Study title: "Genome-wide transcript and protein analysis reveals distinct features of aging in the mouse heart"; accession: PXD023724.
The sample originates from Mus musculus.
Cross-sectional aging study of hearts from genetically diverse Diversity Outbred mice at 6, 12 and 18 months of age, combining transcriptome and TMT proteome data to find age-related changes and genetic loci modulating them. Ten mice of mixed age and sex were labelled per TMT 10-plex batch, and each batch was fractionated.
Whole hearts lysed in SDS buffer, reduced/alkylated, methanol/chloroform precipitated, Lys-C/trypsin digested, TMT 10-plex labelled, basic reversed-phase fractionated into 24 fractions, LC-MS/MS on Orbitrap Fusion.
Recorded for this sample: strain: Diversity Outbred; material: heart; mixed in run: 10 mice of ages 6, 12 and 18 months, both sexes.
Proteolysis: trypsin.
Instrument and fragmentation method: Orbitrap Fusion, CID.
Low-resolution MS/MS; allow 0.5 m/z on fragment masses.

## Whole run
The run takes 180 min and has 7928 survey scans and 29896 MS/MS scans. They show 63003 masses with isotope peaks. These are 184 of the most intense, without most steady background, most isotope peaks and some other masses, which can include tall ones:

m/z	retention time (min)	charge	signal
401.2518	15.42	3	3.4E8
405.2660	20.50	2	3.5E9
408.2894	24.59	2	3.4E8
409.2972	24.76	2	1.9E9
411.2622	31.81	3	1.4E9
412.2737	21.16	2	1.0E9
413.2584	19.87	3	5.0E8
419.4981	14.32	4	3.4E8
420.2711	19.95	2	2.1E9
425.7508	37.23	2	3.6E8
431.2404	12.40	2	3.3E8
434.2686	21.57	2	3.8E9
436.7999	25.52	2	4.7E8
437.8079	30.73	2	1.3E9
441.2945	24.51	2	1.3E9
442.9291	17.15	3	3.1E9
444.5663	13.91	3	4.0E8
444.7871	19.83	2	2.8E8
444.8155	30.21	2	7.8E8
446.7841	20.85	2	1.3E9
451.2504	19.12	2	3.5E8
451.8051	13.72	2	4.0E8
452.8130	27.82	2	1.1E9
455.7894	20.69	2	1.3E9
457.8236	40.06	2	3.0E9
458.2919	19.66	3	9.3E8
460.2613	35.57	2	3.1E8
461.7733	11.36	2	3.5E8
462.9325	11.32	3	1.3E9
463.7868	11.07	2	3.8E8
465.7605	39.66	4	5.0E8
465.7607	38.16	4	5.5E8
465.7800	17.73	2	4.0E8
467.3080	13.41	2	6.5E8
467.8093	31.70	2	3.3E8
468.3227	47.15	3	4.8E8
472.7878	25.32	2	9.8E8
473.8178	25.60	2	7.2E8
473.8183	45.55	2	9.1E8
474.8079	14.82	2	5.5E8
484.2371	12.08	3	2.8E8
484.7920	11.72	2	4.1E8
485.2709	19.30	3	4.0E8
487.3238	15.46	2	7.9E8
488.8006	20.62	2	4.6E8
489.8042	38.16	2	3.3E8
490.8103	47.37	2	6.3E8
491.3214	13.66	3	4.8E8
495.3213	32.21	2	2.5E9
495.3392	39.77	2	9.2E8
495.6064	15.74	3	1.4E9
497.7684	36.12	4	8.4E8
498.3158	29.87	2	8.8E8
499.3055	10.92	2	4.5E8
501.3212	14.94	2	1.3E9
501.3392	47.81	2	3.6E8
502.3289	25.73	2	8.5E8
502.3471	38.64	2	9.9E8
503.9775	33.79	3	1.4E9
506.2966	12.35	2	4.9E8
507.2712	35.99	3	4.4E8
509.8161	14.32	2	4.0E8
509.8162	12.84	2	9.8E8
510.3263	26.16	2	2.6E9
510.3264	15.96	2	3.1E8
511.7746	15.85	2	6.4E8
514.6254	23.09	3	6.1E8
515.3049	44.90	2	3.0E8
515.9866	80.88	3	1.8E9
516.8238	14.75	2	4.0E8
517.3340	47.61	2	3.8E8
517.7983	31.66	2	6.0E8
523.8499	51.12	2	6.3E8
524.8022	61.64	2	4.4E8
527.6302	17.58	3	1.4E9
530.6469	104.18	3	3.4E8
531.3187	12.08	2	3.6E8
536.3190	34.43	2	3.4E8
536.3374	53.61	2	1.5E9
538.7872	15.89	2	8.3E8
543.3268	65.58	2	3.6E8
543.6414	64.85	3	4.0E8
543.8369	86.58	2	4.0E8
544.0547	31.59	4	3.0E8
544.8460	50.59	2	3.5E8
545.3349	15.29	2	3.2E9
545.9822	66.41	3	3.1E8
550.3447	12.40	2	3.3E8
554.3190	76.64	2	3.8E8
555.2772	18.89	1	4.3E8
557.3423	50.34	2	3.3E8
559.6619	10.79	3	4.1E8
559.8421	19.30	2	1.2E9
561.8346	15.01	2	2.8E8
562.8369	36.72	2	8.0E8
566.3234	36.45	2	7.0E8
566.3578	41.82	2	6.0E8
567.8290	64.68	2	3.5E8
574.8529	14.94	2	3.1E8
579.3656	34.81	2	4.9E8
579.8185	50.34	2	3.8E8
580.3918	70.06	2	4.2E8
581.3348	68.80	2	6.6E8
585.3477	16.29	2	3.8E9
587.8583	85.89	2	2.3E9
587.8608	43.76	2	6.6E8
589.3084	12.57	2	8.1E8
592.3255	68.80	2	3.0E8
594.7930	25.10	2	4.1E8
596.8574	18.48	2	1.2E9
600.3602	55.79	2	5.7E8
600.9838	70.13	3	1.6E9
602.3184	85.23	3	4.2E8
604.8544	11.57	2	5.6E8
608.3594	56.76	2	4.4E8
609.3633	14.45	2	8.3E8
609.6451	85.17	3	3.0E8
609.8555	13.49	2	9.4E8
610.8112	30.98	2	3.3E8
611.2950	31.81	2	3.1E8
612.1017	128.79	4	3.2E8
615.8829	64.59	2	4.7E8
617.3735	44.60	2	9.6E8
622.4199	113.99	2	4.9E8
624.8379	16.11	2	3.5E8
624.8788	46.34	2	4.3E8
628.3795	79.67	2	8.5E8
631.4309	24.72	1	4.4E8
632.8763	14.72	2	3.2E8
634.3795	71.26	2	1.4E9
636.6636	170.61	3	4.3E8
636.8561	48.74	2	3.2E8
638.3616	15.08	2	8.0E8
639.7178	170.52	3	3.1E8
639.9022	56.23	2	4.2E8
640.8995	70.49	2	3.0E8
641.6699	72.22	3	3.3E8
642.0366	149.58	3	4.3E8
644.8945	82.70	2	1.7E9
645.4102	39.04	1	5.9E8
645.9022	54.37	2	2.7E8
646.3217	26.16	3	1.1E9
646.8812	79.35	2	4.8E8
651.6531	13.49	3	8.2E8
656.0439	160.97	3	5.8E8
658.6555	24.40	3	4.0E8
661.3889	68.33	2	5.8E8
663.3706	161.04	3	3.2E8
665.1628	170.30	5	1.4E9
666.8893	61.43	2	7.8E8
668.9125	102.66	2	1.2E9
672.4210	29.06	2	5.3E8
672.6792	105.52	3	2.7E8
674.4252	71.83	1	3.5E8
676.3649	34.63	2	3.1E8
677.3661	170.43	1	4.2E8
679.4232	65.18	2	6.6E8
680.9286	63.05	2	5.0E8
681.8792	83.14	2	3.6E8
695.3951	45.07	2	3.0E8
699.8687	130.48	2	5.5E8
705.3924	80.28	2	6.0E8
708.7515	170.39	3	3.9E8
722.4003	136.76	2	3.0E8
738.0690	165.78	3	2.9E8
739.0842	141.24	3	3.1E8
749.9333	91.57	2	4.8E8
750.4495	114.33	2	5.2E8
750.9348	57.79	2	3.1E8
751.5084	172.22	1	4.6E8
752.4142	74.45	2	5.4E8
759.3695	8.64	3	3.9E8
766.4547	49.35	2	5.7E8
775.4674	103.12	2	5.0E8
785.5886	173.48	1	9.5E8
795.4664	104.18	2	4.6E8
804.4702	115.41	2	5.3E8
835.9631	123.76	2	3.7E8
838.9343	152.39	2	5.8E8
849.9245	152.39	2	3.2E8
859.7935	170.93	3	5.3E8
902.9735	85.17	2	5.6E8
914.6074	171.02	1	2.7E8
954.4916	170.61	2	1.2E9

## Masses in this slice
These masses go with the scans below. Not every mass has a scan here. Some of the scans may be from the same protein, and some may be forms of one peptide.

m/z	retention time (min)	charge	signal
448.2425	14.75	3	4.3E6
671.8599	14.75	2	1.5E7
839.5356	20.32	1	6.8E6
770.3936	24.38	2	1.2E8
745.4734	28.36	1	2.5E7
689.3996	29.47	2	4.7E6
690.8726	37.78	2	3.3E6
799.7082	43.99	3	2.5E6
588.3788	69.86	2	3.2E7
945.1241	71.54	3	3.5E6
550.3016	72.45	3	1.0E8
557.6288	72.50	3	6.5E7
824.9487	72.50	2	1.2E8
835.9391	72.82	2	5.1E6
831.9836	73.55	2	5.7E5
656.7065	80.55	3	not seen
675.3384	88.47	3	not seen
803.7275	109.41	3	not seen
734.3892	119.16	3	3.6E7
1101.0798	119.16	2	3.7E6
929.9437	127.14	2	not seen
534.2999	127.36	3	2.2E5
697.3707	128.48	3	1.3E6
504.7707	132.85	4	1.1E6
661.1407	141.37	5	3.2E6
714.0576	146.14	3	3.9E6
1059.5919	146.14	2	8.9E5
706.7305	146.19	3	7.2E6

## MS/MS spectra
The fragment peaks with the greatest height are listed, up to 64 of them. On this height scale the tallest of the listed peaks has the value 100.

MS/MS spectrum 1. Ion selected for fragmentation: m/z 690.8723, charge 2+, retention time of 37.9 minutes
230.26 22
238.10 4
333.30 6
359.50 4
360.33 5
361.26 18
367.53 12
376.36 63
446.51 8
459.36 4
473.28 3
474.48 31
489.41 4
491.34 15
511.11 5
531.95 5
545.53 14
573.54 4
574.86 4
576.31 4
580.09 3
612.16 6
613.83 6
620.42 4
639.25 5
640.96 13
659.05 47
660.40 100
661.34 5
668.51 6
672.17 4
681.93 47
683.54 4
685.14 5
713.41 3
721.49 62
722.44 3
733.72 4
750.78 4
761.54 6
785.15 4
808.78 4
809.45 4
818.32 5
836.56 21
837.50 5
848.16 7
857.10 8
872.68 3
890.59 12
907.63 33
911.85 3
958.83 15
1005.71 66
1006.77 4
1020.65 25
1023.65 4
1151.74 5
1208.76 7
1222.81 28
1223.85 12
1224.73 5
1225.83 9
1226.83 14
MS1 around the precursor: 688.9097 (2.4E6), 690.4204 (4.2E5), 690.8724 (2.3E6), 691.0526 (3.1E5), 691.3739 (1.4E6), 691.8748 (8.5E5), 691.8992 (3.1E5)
Annotation:
b4 660.40
b7 1005.71
y1 376.36
y4 721.49
prec-18(2+) 681.93
y6 907.63
b2 474.48
y7 1020.65
y5 836.56
b1 361.26
y2 491.34
b3 545.53
b6 890.59
a2 446.51
b5 761.54
a1 333.30
y7(2+) 511.11
y5 13C 837.50
b4 13C 661.34
y3 620.42
b7 13C 1006.77
y1-17 359.50
b6-18 872.68
y4 13C 722.44
Interpretation: (tmt)-MLADTEDK(tmt)
Match confidence: 99%
Source protein: CAP-Gly domain-containing linker protein 1 (Clip1, Q922J3)

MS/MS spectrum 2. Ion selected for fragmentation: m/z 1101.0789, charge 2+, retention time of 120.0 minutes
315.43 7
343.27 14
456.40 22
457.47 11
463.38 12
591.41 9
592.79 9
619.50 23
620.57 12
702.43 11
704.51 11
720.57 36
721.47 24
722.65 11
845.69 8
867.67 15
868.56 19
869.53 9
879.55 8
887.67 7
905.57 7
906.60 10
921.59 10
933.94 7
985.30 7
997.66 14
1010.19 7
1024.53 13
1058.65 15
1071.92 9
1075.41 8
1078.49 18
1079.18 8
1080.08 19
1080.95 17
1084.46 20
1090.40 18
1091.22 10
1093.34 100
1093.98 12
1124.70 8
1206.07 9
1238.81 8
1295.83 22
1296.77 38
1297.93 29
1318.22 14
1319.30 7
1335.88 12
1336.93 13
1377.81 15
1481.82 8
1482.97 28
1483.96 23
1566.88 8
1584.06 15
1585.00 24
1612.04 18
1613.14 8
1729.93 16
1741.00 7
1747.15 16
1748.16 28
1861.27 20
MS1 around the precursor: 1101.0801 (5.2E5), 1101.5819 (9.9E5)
Annotation:
y4 or b4 720.57
b3 619.50
y9 1295.83
b2 456.40
y5 867.67
b1 343.27
b3 13C 620.57
y2 463.38
y4-18 or b4-18 702.43
b5 906.60
y3 591.41
y10 1481.82
y8 1238.81
y7 1124.70
a1 315.43
Interpretation: (tmt)-LIYTWGNQEFEQSK(tmt)
Match confidence: 99%
Source protein: Cytochrome b-c1 complex subunit 8 (Uqcrq, Q9CQ69)

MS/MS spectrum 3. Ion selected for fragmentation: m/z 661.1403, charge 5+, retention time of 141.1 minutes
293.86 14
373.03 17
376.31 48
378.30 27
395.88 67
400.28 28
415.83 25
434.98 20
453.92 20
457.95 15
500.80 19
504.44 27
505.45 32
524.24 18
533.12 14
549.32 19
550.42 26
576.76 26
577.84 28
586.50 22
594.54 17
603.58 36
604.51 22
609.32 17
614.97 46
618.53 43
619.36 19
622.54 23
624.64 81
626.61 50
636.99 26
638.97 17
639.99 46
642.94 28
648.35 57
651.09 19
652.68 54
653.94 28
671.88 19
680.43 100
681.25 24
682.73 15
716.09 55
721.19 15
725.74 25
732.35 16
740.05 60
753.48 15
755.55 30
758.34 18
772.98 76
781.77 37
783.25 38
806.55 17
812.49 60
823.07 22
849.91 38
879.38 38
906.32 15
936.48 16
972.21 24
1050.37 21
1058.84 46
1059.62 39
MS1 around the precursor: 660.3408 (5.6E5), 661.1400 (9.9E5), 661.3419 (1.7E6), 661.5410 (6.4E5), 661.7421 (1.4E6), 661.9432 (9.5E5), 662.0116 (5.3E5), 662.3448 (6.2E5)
Annotation:
y9(2+) 680.43
y11(2+) 772.98
b17(3+) 812.49
y10(2+) 716.09
y1 376.31
y8(2+) 614.97
y3 618.53
b11(2+) 879.38
y18(3+) 783.25
y2 505.45
y4 755.55
b3(2+) 400.28
y4(2+) 378.30
y7(2+) 550.42
b13(2+) 972.21
b10(2+) 823.07
y5(2+) 434.98
y3 13C 619.36
b12(2+) 936.48
Interpretation: (tmt)-K(tmt)PDRDDWESGLNAMEC(cam)ALHLEK(tmt)
Match confidence: 99%
Source protein: Ferritin heavy chain (Fth1, P09528)

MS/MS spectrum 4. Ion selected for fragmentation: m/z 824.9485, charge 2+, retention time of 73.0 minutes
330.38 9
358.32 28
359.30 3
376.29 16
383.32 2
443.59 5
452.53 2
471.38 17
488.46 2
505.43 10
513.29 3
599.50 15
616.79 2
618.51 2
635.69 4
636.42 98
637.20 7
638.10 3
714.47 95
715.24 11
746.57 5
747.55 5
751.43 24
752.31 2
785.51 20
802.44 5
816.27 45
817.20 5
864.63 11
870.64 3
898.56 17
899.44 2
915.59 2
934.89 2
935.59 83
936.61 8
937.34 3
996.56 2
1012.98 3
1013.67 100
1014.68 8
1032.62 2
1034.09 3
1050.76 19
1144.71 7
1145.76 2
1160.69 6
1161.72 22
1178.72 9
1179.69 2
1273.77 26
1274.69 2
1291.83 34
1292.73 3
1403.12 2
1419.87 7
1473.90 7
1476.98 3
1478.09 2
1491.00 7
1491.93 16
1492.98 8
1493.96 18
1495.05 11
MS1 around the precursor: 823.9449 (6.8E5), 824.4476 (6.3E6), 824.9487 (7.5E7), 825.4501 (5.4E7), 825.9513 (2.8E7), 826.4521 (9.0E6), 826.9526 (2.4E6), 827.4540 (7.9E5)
Annotation:
b7 1013.67
y3 636.42
b4 714.47
y6 935.59
prec-18(2+) 816.27
y9 1291.83
b1 358.32
b9 or y9-18 1273.77
y4 751.43
y8-17 1161.72
b5 785.51
y7 1050.76
b2 471.38
b6 898.56
y1 376.29
b3 599.50
y5 864.63
y2 505.43
y8 1178.72
a1 330.38
b7 13C 1014.68
y6 13C 936.61
b8 1144.71
y8-18 1160.69
y9 13C 1292.73
a6 870.64
y7-18 1032.62
y4 13C 752.31
y2-17 488.46
y3-18 618.51
b6 13C 899.44
b8 13C 1145.76
b7-17 996.56
y8 13C 1179.69
Interpretation: (tmt)-QIQDAIDMEK(tmt)
Match confidence: 99%
Source protein: ATP synthase peripheral stalk subunit b, mitochondrial (Atp5pb, Q9CQQ7)

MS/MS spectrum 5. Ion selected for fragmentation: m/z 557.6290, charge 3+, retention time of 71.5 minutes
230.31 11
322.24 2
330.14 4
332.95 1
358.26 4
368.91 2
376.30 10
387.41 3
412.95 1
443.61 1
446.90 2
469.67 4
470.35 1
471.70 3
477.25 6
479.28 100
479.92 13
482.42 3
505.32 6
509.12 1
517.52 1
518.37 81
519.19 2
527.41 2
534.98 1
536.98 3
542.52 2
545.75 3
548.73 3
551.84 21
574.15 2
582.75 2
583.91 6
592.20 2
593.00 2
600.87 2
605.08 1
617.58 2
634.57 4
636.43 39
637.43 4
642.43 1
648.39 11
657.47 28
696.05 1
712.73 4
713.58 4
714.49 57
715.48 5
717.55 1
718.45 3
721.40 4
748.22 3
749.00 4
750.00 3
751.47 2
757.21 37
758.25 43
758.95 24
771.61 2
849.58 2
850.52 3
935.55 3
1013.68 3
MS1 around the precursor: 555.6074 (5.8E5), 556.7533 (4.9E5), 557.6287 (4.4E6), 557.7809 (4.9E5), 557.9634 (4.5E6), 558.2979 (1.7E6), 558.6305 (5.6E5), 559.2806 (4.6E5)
Against scan 4, this peptide measures about 21.98 Da heavier. The peaks in common include scan 4's b4, y1, y2 and y3.
Annotation:
y6(2+) 479.28
b7(2+) 518.37
b4 714.49
y3 636.43
y9(2+) 657.47
prec-18(3+) 551.84
b9(2+) or y9-18(2+) 648.39
y1 376.30
y2 505.32
b8(2+) 583.91
b4 13C 715.48
y3 13C 637.43
y7(2+) 536.98
y8(2+) 600.87
Interpretation: (tmt)-QIQDAIDMEK(tmt) with a sodium ion in place of a proton (+21.982 Da) (unlocalised)
Match confidence: 90%
Source protein: ATP synthase peripheral stalk subunit b, mitochondrial (Atp5pb, Q9CQQ7)

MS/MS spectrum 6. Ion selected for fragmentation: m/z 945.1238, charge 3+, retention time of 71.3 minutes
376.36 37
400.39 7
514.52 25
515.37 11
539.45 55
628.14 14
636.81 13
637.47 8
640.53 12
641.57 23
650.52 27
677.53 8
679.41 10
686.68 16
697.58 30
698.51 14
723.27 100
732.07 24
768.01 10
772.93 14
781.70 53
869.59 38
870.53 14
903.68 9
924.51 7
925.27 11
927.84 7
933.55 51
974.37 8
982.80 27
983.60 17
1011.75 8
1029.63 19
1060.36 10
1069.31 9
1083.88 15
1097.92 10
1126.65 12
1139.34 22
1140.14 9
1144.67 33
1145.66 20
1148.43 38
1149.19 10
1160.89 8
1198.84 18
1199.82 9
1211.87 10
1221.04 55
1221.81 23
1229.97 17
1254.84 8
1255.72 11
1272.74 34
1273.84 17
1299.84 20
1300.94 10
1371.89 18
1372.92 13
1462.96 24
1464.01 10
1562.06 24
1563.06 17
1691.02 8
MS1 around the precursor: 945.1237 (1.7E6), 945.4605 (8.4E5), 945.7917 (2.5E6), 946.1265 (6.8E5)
Annotation:
b12-18(2+) 723.27
y2 539.45
b21-18(2+) 1221.04
b13(2+) 781.70
y6 or b7 869.59
b20(2+) 1148.43
y1 376.36
y9 1272.74
y8 1144.67
y4 697.58
b11(2+) 650.52
b8 982.80
b3 514.52
b12 1462.96
b12(2+) 732.07
b13 1562.06
b11-18(2+) 641.57
b20-18(2+) 1139.34
b11 1299.84
y8 13C 1145.66
y7 1029.63
b10 1198.84
y10 1371.89
y9 13C 1273.84
b8 13C 983.60
b21(2+) 1229.97
b13 13C 1563.06
y10(2+) 686.68
b9 1083.88
y10 13C 1372.92
y3 640.53
y8-18 1126.65
b3 13C 515.37
y9-17 1255.72
y11(2+) 768.01
b11 13C 1300.94
b18-18(2+) or y17-17(2+) 1060.36
b19(2+) 1097.92
b12 13C 1464.01
b10 13C 1199.82
b18(2+) 1069.31
b17(2+) 1011.75
y19(2+) 1160.89
y9-18 1254.84
b2 400.39
Interpretation: (tmt)-VANPSGNLTDTYVQDC(cam)GDGTYK(tmt)
Match confidence: 99%
Source protein: Filamin-A (Flna, Q8BTM8)

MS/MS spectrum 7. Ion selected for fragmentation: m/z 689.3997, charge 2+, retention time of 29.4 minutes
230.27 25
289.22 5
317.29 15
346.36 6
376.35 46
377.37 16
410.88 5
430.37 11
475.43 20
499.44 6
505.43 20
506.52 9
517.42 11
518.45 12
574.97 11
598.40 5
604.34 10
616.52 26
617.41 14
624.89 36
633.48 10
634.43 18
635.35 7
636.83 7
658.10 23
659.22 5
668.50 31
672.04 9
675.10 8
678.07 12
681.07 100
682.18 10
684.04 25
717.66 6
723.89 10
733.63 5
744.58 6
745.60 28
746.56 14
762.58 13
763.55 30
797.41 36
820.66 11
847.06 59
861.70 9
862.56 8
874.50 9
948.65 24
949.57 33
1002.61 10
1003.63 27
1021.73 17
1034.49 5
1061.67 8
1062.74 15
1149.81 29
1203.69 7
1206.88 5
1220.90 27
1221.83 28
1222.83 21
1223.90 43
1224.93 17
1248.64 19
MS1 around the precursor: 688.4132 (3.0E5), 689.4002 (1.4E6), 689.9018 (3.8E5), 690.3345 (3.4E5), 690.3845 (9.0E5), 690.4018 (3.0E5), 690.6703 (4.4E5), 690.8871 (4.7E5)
Annotation:
y1 376.35
b4 616.52
y6 948.65
y2 505.43
y3 634.43
y1 13C 377.37
b1 317.29
y4 762.58
b3 517.42
b2 430.37
b7 1002.61
y5 861.70
y2 13C 506.52
y7 1061.67
y3 13C 635.35
b5 744.58
b3-18 499.44
b4-18 598.40
a1 289.22
Interpretation: (tmt)-SISVQQ(deam)EK(tmt)
Match confidence: 60%
Alternatives: (tmt)-SISVQ(deam)QEK(tmt) [35%]
Localization is not certain.
Source protein: ATP synthase peripheral stalk subunit b, mitochondrial (Atp5pb, Q9CQQ7)

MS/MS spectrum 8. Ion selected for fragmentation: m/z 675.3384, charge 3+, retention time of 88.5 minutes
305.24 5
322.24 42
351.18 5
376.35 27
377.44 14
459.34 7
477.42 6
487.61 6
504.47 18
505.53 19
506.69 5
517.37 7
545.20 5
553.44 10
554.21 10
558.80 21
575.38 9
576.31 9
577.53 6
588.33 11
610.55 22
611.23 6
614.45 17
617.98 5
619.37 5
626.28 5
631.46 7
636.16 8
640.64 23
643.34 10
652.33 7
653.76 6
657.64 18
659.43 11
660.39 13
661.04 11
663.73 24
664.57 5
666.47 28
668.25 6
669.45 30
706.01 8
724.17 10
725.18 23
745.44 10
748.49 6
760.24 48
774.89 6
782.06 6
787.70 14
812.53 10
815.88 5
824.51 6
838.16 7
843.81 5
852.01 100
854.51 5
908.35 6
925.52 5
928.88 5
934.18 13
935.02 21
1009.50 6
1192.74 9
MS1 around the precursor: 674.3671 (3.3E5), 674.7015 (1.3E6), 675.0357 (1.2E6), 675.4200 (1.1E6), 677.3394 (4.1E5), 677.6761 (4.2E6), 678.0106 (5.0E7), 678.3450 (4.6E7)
Annotation:
b13(2+) 852.01
y2 322.24
prec-18(3+) 669.45
b10(2+) 640.64
b9(2+) 558.80
y7(2+) 505.53
y4 614.45
b12(2+) 787.70
y5 745.44
b6-17 812.53
b11(2+) 706.01
y7 1009.50
y6 908.35
b14(2+) 925.52
y2-17 305.24
y14(2+) 854.51
b4(2+) 351.18
Interpretation: (tmt)-SLRDAGVSTYMYEFR
Match confidence: 99%
Source protein: Carboxylesterase 1C (Ces1c, P23953)

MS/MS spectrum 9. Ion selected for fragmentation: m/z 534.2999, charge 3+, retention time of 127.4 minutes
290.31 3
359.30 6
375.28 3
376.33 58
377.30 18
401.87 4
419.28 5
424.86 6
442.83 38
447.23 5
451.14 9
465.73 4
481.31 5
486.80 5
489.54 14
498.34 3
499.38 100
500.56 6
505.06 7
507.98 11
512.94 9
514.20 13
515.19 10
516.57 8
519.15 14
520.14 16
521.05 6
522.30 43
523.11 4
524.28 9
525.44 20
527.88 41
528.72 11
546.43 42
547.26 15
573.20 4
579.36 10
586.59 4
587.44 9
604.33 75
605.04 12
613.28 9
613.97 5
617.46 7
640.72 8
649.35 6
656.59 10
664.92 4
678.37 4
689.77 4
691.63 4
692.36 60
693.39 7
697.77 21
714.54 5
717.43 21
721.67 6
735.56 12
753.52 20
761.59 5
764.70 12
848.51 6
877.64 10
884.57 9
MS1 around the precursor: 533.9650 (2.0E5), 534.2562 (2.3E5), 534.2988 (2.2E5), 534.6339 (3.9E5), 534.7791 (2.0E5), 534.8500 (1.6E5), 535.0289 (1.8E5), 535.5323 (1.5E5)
Annotation:
a3 or b7(2+) 499.38
y5 604.33
b8(2+) 527.88
b6(2+) 442.83
y6 717.43
b5 753.52
b5-18 735.56
b10(2+) 656.59
b6 884.57
y10(2+) 587.44
y7 848.51
y6(2+) 359.30
y7(2+) 424.86
y8(2+) 481.31
y3 419.28
y2 290.31
Interpretation: (tmt)-TPVLLMLGQEDR
Match confidence: 99%
Source protein: Acylamino-acid-releasing enzyme (Apeh, Q8R146)

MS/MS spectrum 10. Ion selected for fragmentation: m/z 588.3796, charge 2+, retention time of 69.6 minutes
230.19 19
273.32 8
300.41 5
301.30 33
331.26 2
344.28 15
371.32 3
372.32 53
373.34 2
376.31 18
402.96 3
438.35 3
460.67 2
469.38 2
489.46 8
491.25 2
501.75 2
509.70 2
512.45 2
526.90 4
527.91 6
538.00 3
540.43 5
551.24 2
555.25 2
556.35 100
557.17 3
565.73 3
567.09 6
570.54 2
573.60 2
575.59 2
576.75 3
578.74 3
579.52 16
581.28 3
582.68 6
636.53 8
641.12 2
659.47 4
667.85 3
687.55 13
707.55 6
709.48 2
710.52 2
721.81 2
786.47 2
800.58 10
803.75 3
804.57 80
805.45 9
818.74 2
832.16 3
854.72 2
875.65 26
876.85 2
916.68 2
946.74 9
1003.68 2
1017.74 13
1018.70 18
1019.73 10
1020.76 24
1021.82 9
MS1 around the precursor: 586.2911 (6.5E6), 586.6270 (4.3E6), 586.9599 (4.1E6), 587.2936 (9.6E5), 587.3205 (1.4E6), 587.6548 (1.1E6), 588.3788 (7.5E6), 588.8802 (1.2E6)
Annotation:
y5 804.57
b2 372.32
b1 301.30
y6 875.65
y1 376.31
prec-18(2+) 579.52
a2 344.28
b5 687.55
b6 800.58
y5 13C 805.45
y3 636.53
a1 273.32
y2 489.46
y4 707.55
b4 540.43
a5 659.47
y6(2+) 438.35
y5(2+) 402.96
y6 13C 876.85
b2 13C 373.34
b3 469.38
Interpretation: (tmt)-AAPAFLK(tmt)
Match confidence: 98%
Source protein: Dystrobrevin alpha (Dtna, Q9D2N4)

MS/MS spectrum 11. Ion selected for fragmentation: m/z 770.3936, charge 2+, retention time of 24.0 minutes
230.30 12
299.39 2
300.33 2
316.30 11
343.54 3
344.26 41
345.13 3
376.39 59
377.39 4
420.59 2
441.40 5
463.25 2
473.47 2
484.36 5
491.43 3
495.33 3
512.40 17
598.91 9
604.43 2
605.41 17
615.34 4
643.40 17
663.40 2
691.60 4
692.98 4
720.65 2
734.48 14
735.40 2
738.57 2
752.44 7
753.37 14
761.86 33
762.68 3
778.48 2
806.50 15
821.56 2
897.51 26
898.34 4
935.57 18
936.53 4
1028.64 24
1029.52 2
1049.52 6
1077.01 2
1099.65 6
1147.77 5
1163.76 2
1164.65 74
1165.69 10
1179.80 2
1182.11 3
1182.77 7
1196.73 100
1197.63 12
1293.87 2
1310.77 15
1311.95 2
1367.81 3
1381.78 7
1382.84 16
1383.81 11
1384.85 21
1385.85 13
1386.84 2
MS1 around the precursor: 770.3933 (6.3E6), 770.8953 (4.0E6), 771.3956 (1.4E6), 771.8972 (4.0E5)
Annotation:
y8 1196.73
b8 1164.65
y1 376.39
b1 344.26
prec-18(2+) 761.86
y5 897.51
y6 1028.64
b6 935.57
b4 643.40
y3 605.41
b3 512.40
b5 806.50
y4 734.48
y8 13C 1197.63
a1 316.30
b8 13C 1165.69
y8(2+) 598.91
b7 1049.52
y7 1099.65
b2 441.40
a3 484.36
y5 13C 898.34
b6 13C 936.53
y1 13C 377.39
y2 491.43
b3-17 495.33
a5 778.48
y4 13C 735.40
y6 13C 1029.52
y2-18 473.47
Interpretation: (tmt)-NPAMYENDK(tmt)
Match confidence: 99%
Source protein: Cytochrome b-c1 complex subunit 8 (Uqcrq, Q9CQ69)

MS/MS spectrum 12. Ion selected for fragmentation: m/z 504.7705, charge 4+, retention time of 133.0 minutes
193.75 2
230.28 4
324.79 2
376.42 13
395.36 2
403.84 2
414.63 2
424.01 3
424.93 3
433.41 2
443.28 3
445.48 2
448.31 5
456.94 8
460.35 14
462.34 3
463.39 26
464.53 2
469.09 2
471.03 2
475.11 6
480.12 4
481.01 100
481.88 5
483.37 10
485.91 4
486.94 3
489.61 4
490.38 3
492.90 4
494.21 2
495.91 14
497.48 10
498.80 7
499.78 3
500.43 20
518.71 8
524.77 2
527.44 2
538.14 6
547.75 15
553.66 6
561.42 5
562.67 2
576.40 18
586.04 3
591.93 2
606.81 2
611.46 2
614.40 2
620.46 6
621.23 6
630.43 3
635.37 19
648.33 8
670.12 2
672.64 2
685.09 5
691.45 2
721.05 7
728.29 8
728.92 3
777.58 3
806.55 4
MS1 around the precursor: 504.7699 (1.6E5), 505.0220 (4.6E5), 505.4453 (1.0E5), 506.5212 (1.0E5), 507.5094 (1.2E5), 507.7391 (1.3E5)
Annotation: nothing assigned
Interpretation: not identified

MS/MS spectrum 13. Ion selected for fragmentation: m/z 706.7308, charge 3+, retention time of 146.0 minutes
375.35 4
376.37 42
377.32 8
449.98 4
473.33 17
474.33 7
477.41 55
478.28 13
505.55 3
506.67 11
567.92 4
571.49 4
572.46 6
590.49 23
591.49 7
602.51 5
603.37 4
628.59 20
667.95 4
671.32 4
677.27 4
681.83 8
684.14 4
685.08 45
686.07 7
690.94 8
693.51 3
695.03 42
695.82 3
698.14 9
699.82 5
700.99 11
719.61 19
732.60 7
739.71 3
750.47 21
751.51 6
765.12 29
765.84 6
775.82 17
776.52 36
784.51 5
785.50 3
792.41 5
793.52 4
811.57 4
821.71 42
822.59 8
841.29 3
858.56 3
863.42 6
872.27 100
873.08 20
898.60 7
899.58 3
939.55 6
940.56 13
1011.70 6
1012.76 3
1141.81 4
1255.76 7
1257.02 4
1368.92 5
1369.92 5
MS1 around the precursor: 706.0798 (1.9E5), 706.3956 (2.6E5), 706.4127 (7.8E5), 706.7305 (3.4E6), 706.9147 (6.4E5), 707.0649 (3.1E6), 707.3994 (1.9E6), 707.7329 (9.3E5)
Annotation:
b13(2+) 872.27
y2 477.41
b10(2+) 685.08
b12(2+) 821.71
y1 376.37
b11(2+) 765.12
y3 590.49
y4 750.47
b9(2+) 628.59
y2 13C 478.28
b7(2+) 506.67
prec-18(3+) 700.99
y1 13C 377.32
y3 13C 591.49
b9 1255.76
b6 898.60
b7 1011.70
y4 13C 751.51
y3-18 572.46
b10 1368.92
b10 13C 1369.92
b5 784.51
b4 671.32
y9(2+) 667.95
b5 13C 785.50
b7 13C 1012.76
b6 13C 899.58
Interpretation: (tmt)-VVNEINIEDLC(cam)LTK(tmt)
Match confidence: 99%
Source protein: CDGSH iron-sulfur domain-containing protein 2 (Cisd2, Q9CQB5)

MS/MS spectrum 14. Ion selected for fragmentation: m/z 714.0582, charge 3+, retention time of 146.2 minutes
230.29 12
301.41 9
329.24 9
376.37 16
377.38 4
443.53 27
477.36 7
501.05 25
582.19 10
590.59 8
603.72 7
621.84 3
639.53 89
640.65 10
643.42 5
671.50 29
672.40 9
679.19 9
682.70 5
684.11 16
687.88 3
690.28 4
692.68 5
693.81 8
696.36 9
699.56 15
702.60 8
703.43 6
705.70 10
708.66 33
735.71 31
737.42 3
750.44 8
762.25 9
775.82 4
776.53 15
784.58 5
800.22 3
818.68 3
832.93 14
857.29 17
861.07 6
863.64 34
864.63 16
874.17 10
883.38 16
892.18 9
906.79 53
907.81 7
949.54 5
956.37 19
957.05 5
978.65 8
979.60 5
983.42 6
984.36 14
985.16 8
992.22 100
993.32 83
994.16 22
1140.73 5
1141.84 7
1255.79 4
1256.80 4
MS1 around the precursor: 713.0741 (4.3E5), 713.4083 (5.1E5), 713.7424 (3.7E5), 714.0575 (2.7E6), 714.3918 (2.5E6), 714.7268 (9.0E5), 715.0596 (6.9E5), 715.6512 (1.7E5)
Relative to scan 13, the neutral mass is about 21.98 Da heavier. The peaks in common include that scan's b4, b5, y1, y2, y3 and y4. Shifted by that mass, divided by the ion's charge: scan 13's b9(2+) to 639.53, b10(2+) to 696.36, b13(2+) to 883.38, y9(2+) to 679.19.
Annotation:
b9(2+) 639.53
y13(2+) 906.79
y5 863.64
y10(2+) 735.71
b4 671.50
y6(2+) 501.05
y12(2+) 857.29
y5 13C 864.63
y1 376.37
b13(2+) 883.38
b13-18(2+) 874.17
b4 13C 672.40
b10(2+) 696.36
a1 301.41
y9(2+) 679.19
b1 329.24
y4 750.44
y3 590.59
y2 477.36
b8 1140.73
b5 784.58
y1 13C 377.38
y8(2+) 621.84
y11(2+) 800.22
Interpretation: (tmt)-VVNEINIEDLC(cam)LTK(tmt) with a sodium ion in place of a proton (+21.982 Da); the site is not settled
Match confidence: 90%
Source protein: CDGSH iron-sulfur domain-containing protein 2 (Cisd2, Q9CQB5)

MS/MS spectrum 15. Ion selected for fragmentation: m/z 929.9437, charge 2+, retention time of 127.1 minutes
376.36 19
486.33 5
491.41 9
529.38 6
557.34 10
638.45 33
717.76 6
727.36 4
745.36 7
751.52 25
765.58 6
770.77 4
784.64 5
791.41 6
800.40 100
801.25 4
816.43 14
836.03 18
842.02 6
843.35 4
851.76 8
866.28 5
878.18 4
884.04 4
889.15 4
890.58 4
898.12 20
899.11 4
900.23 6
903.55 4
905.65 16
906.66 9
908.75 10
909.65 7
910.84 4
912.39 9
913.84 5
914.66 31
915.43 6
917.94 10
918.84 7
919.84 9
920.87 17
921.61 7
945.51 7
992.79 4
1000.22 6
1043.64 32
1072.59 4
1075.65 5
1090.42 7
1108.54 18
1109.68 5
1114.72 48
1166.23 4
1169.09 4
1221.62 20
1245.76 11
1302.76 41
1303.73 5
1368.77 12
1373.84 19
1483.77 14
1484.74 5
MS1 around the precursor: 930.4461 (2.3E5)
Annotation:
y12(2+) 800.40
y7 1114.72
y9 1302.76
y3 638.45
y6 1043.64
y5 914.66
y4 751.52
b12 1221.62
y10 1373.84
y1 376.36
b11 1108.54
y13(2+) 836.03
prec-18(2+) 920.87
b14 1483.77
b9 816.43
b13 1368.77
y8 1245.76
b6 557.34
y2 491.41
b8 745.36
b10 945.51
a6 529.38
y9 13C 1303.73
b5 486.33
b11 13C 1109.68
b8-18 727.36
Interpretation: MGAPEAGMAEYLFDK(tmt)
Match confidence: 99%
Source protein: Ferritin heavy chain (Fth1, P09528)

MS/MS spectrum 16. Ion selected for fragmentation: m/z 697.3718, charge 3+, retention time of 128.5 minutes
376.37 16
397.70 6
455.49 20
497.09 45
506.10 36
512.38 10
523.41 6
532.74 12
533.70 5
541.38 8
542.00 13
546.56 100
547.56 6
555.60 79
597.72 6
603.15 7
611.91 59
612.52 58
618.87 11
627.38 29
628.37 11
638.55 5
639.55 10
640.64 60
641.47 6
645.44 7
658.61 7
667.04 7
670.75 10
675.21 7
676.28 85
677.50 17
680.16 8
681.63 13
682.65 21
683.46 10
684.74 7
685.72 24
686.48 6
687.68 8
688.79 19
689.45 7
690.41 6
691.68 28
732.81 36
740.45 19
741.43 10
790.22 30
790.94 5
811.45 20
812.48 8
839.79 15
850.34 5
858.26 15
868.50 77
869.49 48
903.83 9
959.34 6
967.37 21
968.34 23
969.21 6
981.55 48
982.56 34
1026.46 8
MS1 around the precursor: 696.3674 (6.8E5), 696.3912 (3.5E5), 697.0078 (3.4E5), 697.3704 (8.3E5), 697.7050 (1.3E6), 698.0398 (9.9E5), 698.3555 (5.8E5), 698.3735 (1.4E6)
Annotation:
b8-18(2+) 546.56
b11(2+) 676.28
b8(2+) 555.60
y8 868.50
b10(2+) 640.64
b9(2+) 611.91
y9 981.55
y8 13C 869.49
b7(2+) 506.10
b12(2+) 732.81
y9 13C 982.56
b13(2+) 790.22
y5 627.38
prec-18(3+) 691.68
b16(2+) 968.34
y7 811.45
b6(2+) 455.49
y6 740.45
b14(2+) 839.79
y5 13C 628.37
y6 13C 741.43
y4 512.38
b15(2+) 903.83
y7 13C 812.48
b11-18(2+) 667.04
Interpretation: (tmt)-NLSHLDTVLGALDVQEH
Match confidence: 99%
Source protein: COP9 signalosome complex subunit 3 (Cops3, O88543)

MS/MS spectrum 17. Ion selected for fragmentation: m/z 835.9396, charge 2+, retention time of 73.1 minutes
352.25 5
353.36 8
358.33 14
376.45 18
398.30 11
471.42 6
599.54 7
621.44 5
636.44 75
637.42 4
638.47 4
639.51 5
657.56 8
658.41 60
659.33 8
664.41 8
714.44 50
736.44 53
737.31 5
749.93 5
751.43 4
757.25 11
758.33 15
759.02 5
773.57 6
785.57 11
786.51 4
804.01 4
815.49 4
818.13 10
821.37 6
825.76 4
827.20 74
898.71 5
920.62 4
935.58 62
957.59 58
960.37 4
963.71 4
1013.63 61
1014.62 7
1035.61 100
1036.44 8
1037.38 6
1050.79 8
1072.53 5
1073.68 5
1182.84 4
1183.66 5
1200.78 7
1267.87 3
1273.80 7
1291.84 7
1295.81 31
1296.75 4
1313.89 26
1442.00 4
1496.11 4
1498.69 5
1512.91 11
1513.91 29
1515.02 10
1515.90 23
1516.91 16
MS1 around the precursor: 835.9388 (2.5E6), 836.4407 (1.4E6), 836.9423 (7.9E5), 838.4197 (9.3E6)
Same neutral mass as scan 5, in a different charge state, but 2 min later. The peaks in common include that scan's b4, y1, y3 and y9(2+).
Annotation:
b7 1035.61
y3 636.44
prec-18(2+) 827.20
y6 957.59
b4 714.44
b9 1295.81
y9 1313.89
y1 376.45
b1 358.33
b5 785.57
b7 13C 1036.44
y9(2+) 657.56
y8 1200.78
b3 599.54
b2 471.42
y4 773.57
y8-17 1183.66
b6 898.71
y7 1072.53
y3 13C 637.42
b5 13C 786.51
Interpretation: (tmt)-QIQDAIDMEK(tmt) and a sodium ion in place of a proton (+21.982 Da), position not fixed by the fragments
Match confidence: 90%
Source protein: ATP synthase peripheral stalk subunit b, mitochondrial (Atp5pb, Q9CQQ7)

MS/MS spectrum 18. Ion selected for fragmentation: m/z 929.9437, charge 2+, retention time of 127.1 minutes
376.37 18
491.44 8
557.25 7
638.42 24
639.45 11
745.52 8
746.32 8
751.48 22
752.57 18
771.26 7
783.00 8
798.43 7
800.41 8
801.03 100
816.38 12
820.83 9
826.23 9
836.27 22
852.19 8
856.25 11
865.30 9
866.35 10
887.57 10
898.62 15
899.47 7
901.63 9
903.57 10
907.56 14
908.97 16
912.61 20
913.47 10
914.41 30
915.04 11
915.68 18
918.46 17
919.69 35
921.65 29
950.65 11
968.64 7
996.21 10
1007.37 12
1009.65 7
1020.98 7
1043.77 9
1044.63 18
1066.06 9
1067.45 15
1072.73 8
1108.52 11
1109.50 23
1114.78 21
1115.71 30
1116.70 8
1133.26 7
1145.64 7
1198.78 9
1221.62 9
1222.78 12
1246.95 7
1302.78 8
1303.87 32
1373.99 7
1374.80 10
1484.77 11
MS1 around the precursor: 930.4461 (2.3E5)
The same precursor as scan 15 and at about the same time. Recurring here: scan 15's y1, y2, y3, y4, y5, y7, y9 and y12(2+).
Annotation:
y5 914.41
y3 638.42
y4 751.48
y7 1114.78
y1 376.37
b9 816.38
b11 1108.52
y3 13C 639.45
y11-18 1484.77
b12 1221.62
y2 491.44
y9 1302.78
b8 745.52
y12(2+) 800.41
b9-18 798.43
b6 557.25
Interpretation: MGAPEAGMAEYLFDK(tmt)
Match confidence: 99%
Source protein: Ferritin heavy chain (Fth1, P09528)

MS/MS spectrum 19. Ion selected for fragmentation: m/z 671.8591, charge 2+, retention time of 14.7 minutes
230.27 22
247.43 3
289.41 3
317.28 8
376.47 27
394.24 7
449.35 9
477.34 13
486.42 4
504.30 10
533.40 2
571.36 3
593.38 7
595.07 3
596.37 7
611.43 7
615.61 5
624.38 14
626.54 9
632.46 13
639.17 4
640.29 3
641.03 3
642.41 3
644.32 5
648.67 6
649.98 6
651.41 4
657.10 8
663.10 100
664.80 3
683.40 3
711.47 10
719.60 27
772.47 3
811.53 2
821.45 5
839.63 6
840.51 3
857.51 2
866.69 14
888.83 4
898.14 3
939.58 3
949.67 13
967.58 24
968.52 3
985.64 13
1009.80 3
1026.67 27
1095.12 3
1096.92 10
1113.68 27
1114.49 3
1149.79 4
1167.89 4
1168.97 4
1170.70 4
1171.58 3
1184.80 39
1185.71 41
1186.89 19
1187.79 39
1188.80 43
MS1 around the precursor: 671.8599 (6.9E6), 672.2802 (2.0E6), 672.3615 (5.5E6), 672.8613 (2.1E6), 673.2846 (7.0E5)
Annotation:
prec-18(2+) 663.10
y6 1026.67
y4 719.60
y1 376.47
b6 967.58
y5 866.69
b3 624.38
b2 477.34
b6-18 949.67
y3 632.46
b4 711.47
a2 449.35
b1 317.28
a3 596.37
b5 839.63
b5-18 821.45
y2-18 486.42
b6 13C 968.52
a1 289.41
a6 939.58
b5 13C 840.51
a5 811.53
Interpretation: (tmt)-SC(cam)FSQQK(tmt)
Match confidence: 99%
Source protein: Dystrobrevin alpha (Dtna, Q9D2N4)

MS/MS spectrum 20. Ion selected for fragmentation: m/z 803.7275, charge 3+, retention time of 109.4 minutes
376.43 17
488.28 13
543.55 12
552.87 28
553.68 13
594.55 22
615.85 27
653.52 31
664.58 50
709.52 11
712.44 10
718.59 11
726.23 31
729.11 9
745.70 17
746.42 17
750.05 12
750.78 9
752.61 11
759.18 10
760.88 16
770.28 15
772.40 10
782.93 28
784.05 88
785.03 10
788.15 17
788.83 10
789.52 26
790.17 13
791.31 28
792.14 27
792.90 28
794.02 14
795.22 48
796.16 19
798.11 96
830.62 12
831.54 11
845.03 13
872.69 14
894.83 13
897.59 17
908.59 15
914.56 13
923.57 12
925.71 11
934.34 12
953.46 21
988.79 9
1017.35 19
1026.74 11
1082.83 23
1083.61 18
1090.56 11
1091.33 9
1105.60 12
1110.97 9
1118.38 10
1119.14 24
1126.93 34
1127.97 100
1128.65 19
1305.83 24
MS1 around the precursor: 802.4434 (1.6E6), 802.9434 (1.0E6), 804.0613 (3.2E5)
Annotation:
prec-18(3+) 798.11
b9(2+) 653.52
y7(2+) 552.87
b9 1305.83
b15(2+) 1017.35
y1 376.43
b13(2+) 908.59
y6(2+) 488.28
Interpretation: (tmt)-LAEQAERYDEMVESMK(tmt) and a sodium ion in place of a proton (+21.982 Da), position not fixed by the fragments
Match confidence: 90%
Source protein: 14-3-3 protein epsilon (Ywhae, P62259)

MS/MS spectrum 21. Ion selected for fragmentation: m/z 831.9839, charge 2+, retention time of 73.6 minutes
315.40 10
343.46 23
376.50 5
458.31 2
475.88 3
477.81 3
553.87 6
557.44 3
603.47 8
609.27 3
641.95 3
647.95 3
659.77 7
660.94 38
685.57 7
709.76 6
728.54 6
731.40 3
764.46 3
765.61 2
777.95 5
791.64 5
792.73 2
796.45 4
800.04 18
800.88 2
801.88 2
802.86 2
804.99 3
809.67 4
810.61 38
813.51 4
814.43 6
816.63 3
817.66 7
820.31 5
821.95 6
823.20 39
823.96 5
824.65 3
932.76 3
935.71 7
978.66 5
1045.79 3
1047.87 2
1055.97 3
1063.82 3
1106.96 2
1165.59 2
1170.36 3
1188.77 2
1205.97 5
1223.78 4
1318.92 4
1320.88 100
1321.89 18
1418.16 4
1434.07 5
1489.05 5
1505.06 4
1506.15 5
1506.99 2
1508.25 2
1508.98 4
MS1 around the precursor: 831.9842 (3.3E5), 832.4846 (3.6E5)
Annotation:
y11 1320.88
prec-18(2+) 823.20
y11(2+) 660.94
b1 or y6(2+) 343.46
y11 13C 1321.89
a1 315.40
y8 935.71
y6 685.57
b4 728.54
b11 1489.05
b6 978.66
b9 1318.92
y10 1223.78
y5 557.44
y9 1063.82
y9-18 1045.79
b5-17 824.65
b8-17 1188.77
y4 458.31
Interpretation: (tmt)-LPC(cam)QLHQVIVAR
Match confidence: 99%
Source protein: Calpain-2 catalytic subunit (Capn2, O08529)

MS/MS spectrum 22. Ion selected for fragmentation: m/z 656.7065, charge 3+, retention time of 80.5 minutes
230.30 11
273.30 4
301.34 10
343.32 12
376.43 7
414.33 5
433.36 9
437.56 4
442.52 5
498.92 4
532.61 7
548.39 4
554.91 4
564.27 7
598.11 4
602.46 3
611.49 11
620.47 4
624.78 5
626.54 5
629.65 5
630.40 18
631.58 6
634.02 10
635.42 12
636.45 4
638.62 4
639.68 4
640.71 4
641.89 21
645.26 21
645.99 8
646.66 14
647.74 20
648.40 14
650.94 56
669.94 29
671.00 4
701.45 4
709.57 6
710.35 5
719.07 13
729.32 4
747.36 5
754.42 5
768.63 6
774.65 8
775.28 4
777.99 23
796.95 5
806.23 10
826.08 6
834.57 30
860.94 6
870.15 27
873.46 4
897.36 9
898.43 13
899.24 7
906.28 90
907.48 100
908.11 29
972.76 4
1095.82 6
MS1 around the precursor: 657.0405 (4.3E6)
Annotation: nothing assigned
Interpretation: unknown

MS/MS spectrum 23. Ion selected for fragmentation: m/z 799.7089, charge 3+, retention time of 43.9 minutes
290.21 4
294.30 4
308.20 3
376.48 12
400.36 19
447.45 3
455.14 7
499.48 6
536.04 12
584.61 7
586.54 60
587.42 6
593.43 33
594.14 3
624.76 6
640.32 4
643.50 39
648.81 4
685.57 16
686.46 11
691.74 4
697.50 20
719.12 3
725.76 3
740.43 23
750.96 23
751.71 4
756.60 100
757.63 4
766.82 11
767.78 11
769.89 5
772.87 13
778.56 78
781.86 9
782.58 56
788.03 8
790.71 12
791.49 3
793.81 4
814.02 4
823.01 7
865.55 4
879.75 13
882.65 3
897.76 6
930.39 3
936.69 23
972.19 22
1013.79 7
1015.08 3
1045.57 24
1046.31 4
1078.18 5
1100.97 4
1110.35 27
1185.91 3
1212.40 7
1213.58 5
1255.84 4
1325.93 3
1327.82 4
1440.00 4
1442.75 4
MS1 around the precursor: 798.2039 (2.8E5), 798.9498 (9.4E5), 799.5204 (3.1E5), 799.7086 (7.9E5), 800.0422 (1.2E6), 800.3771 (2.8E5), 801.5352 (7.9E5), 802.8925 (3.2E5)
Relative to scan 3, the neutral mass is about 904.56 Da lighter. The peaks in common include that scan's b3(2+), b10(2+), b11(2+), b12(2+) and b13(2+).
Annotation:
b3-17 782.58
b6(2+) 593.43
b15(2+) 1110.35
b14(2+) 1045.57
b8(2+) 750.96
b12(2+) 936.69
b15(3+) 740.43
b13(2+) 972.19
b14(3+) 697.50
b3(2+) 400.36
b11(2+) 879.75
b5(2+) 536.04
b10(2+) 823.01
y3 455.14
y10 1212.40
y10 13C 1213.58
y2-18 290.21
y5 640.32
b1(2+) 294.30
y2 308.20
Interpretation: (tmt)-K(tmt)PDRDDWESGLNAM(ox)EC(cam)
Match confidence: 99%
Source protein: Ferritin heavy chain (Fth1, P09528)

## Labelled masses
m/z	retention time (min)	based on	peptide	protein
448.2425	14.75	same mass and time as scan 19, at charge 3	(tmt)-SC(cam)FSQQK(tmt)	Dtna
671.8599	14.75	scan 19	(tmt)-SC(cam)FSQQK(tmt)	Dtna
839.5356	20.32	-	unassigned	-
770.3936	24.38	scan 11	(tmt)-NPAMYENDK(tmt)	Uqcrq
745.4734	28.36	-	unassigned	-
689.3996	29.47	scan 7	(tmt)-SISVQQ(deam)EK(tmt) (site uncertain)	Atp5pb
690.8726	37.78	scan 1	(tmt)-MLADTEDK(tmt)	Clip1
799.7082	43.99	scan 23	(tmt)-K(tmt)PDRDDWESGLNAM(ox)EC(cam)	Fth1
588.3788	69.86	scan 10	(tmt)-AAPAFLK(tmt)	Dtna
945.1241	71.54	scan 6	(tmt)-VANPSGNLTDTYVQDC(cam)GDGTYK(tmt)	Flna
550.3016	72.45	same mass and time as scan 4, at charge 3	(tmt)-QIQDAIDMEK(tmt)	Atp5pb
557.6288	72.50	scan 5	(tmt)-QIQDAIDMEK(tmt) with a sodium ion in place of a proton (+21.982 Da); the site is not settled	Atp5pb
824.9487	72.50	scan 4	(tmt)-QIQDAIDMEK(tmt)	Atp5pb
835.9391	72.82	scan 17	(tmt)-QIQDAIDMEK(tmt) with a sodium ion in place of a proton (+21.982 Da); the site is not settled	Atp5pb
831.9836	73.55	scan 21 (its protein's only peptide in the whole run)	(tmt)-LPC(cam)QLHQVIVAR	Capn2 (rests on one peptide)
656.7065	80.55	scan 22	unassigned	-
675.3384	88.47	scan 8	(tmt)-SLRDAGVSTYMYEFR	Ces1c
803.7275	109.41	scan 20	(tmt)-LAEQAERYDEMVESMK(tmt) and a sodium ion in place of a proton (+21.982 Da), position not fixed by the fragments	Ywhae
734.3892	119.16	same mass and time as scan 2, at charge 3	(tmt)-LIYTWGNQEFEQSK(tmt)	Uqcrq
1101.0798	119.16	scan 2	(tmt)-LIYTWGNQEFEQSK(tmt)	Uqcrq
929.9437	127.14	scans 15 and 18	MGAPEAGMAEYLFDK(tmt)	Fth1
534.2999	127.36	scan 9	(tmt)-TPVLLMLGQEDR	Apeh
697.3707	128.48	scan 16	(tmt)-NLSHLDTVLGALDVQEH	Cops3
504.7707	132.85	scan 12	unassigned	-
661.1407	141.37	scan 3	(tmt)-K(tmt)PDRDDWESGLNAMEC(cam)ALHLEK(tmt)	Fth1
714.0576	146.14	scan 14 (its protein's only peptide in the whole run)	(tmt)-VVNEINIEDLC(cam)LTK(tmt) with a sodium ion in place of a proton (+21.982 Da) (unlocalised)	Cisd2 (rests on one peptide)
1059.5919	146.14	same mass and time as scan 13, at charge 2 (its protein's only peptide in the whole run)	(tmt)-VVNEINIEDLC(cam)LTK(tmt)	Cisd2 (rests on one peptide)
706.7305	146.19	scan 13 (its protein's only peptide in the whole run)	(tmt)-VVNEINIEDLC(cam)LTK(tmt)	Cisd2 (rests on one peptide)

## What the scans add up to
- Scans 2 and 11: 2 peptides of Cytochrome b-c1 complex subunit 8 (Uqcrq, Q9CQ69). These scans cover residues 58-71 and 74-82 of its 82 residues.
- Scans 3, 15, 18 and 23: 3 peptides of Ferritin heavy chain (Fth1, P09528). These scans cover residues 88-109 and 159-173 of its 182 residues.
- Scans 4, 5, 7 and 17: 2 peptides of ATP synthase peripheral stalk subunit b, mitochondrial (Atp5pb, Q9CQQ7). These scans cover residues 145-154 and 226-233 of its 256 residues.
- Scans 10 and 19: 2 peptides of Dystrobrevin alpha (Dtna, Q9D2N4). These scans cover residues 196-202 and 379-385 of its 746 residues.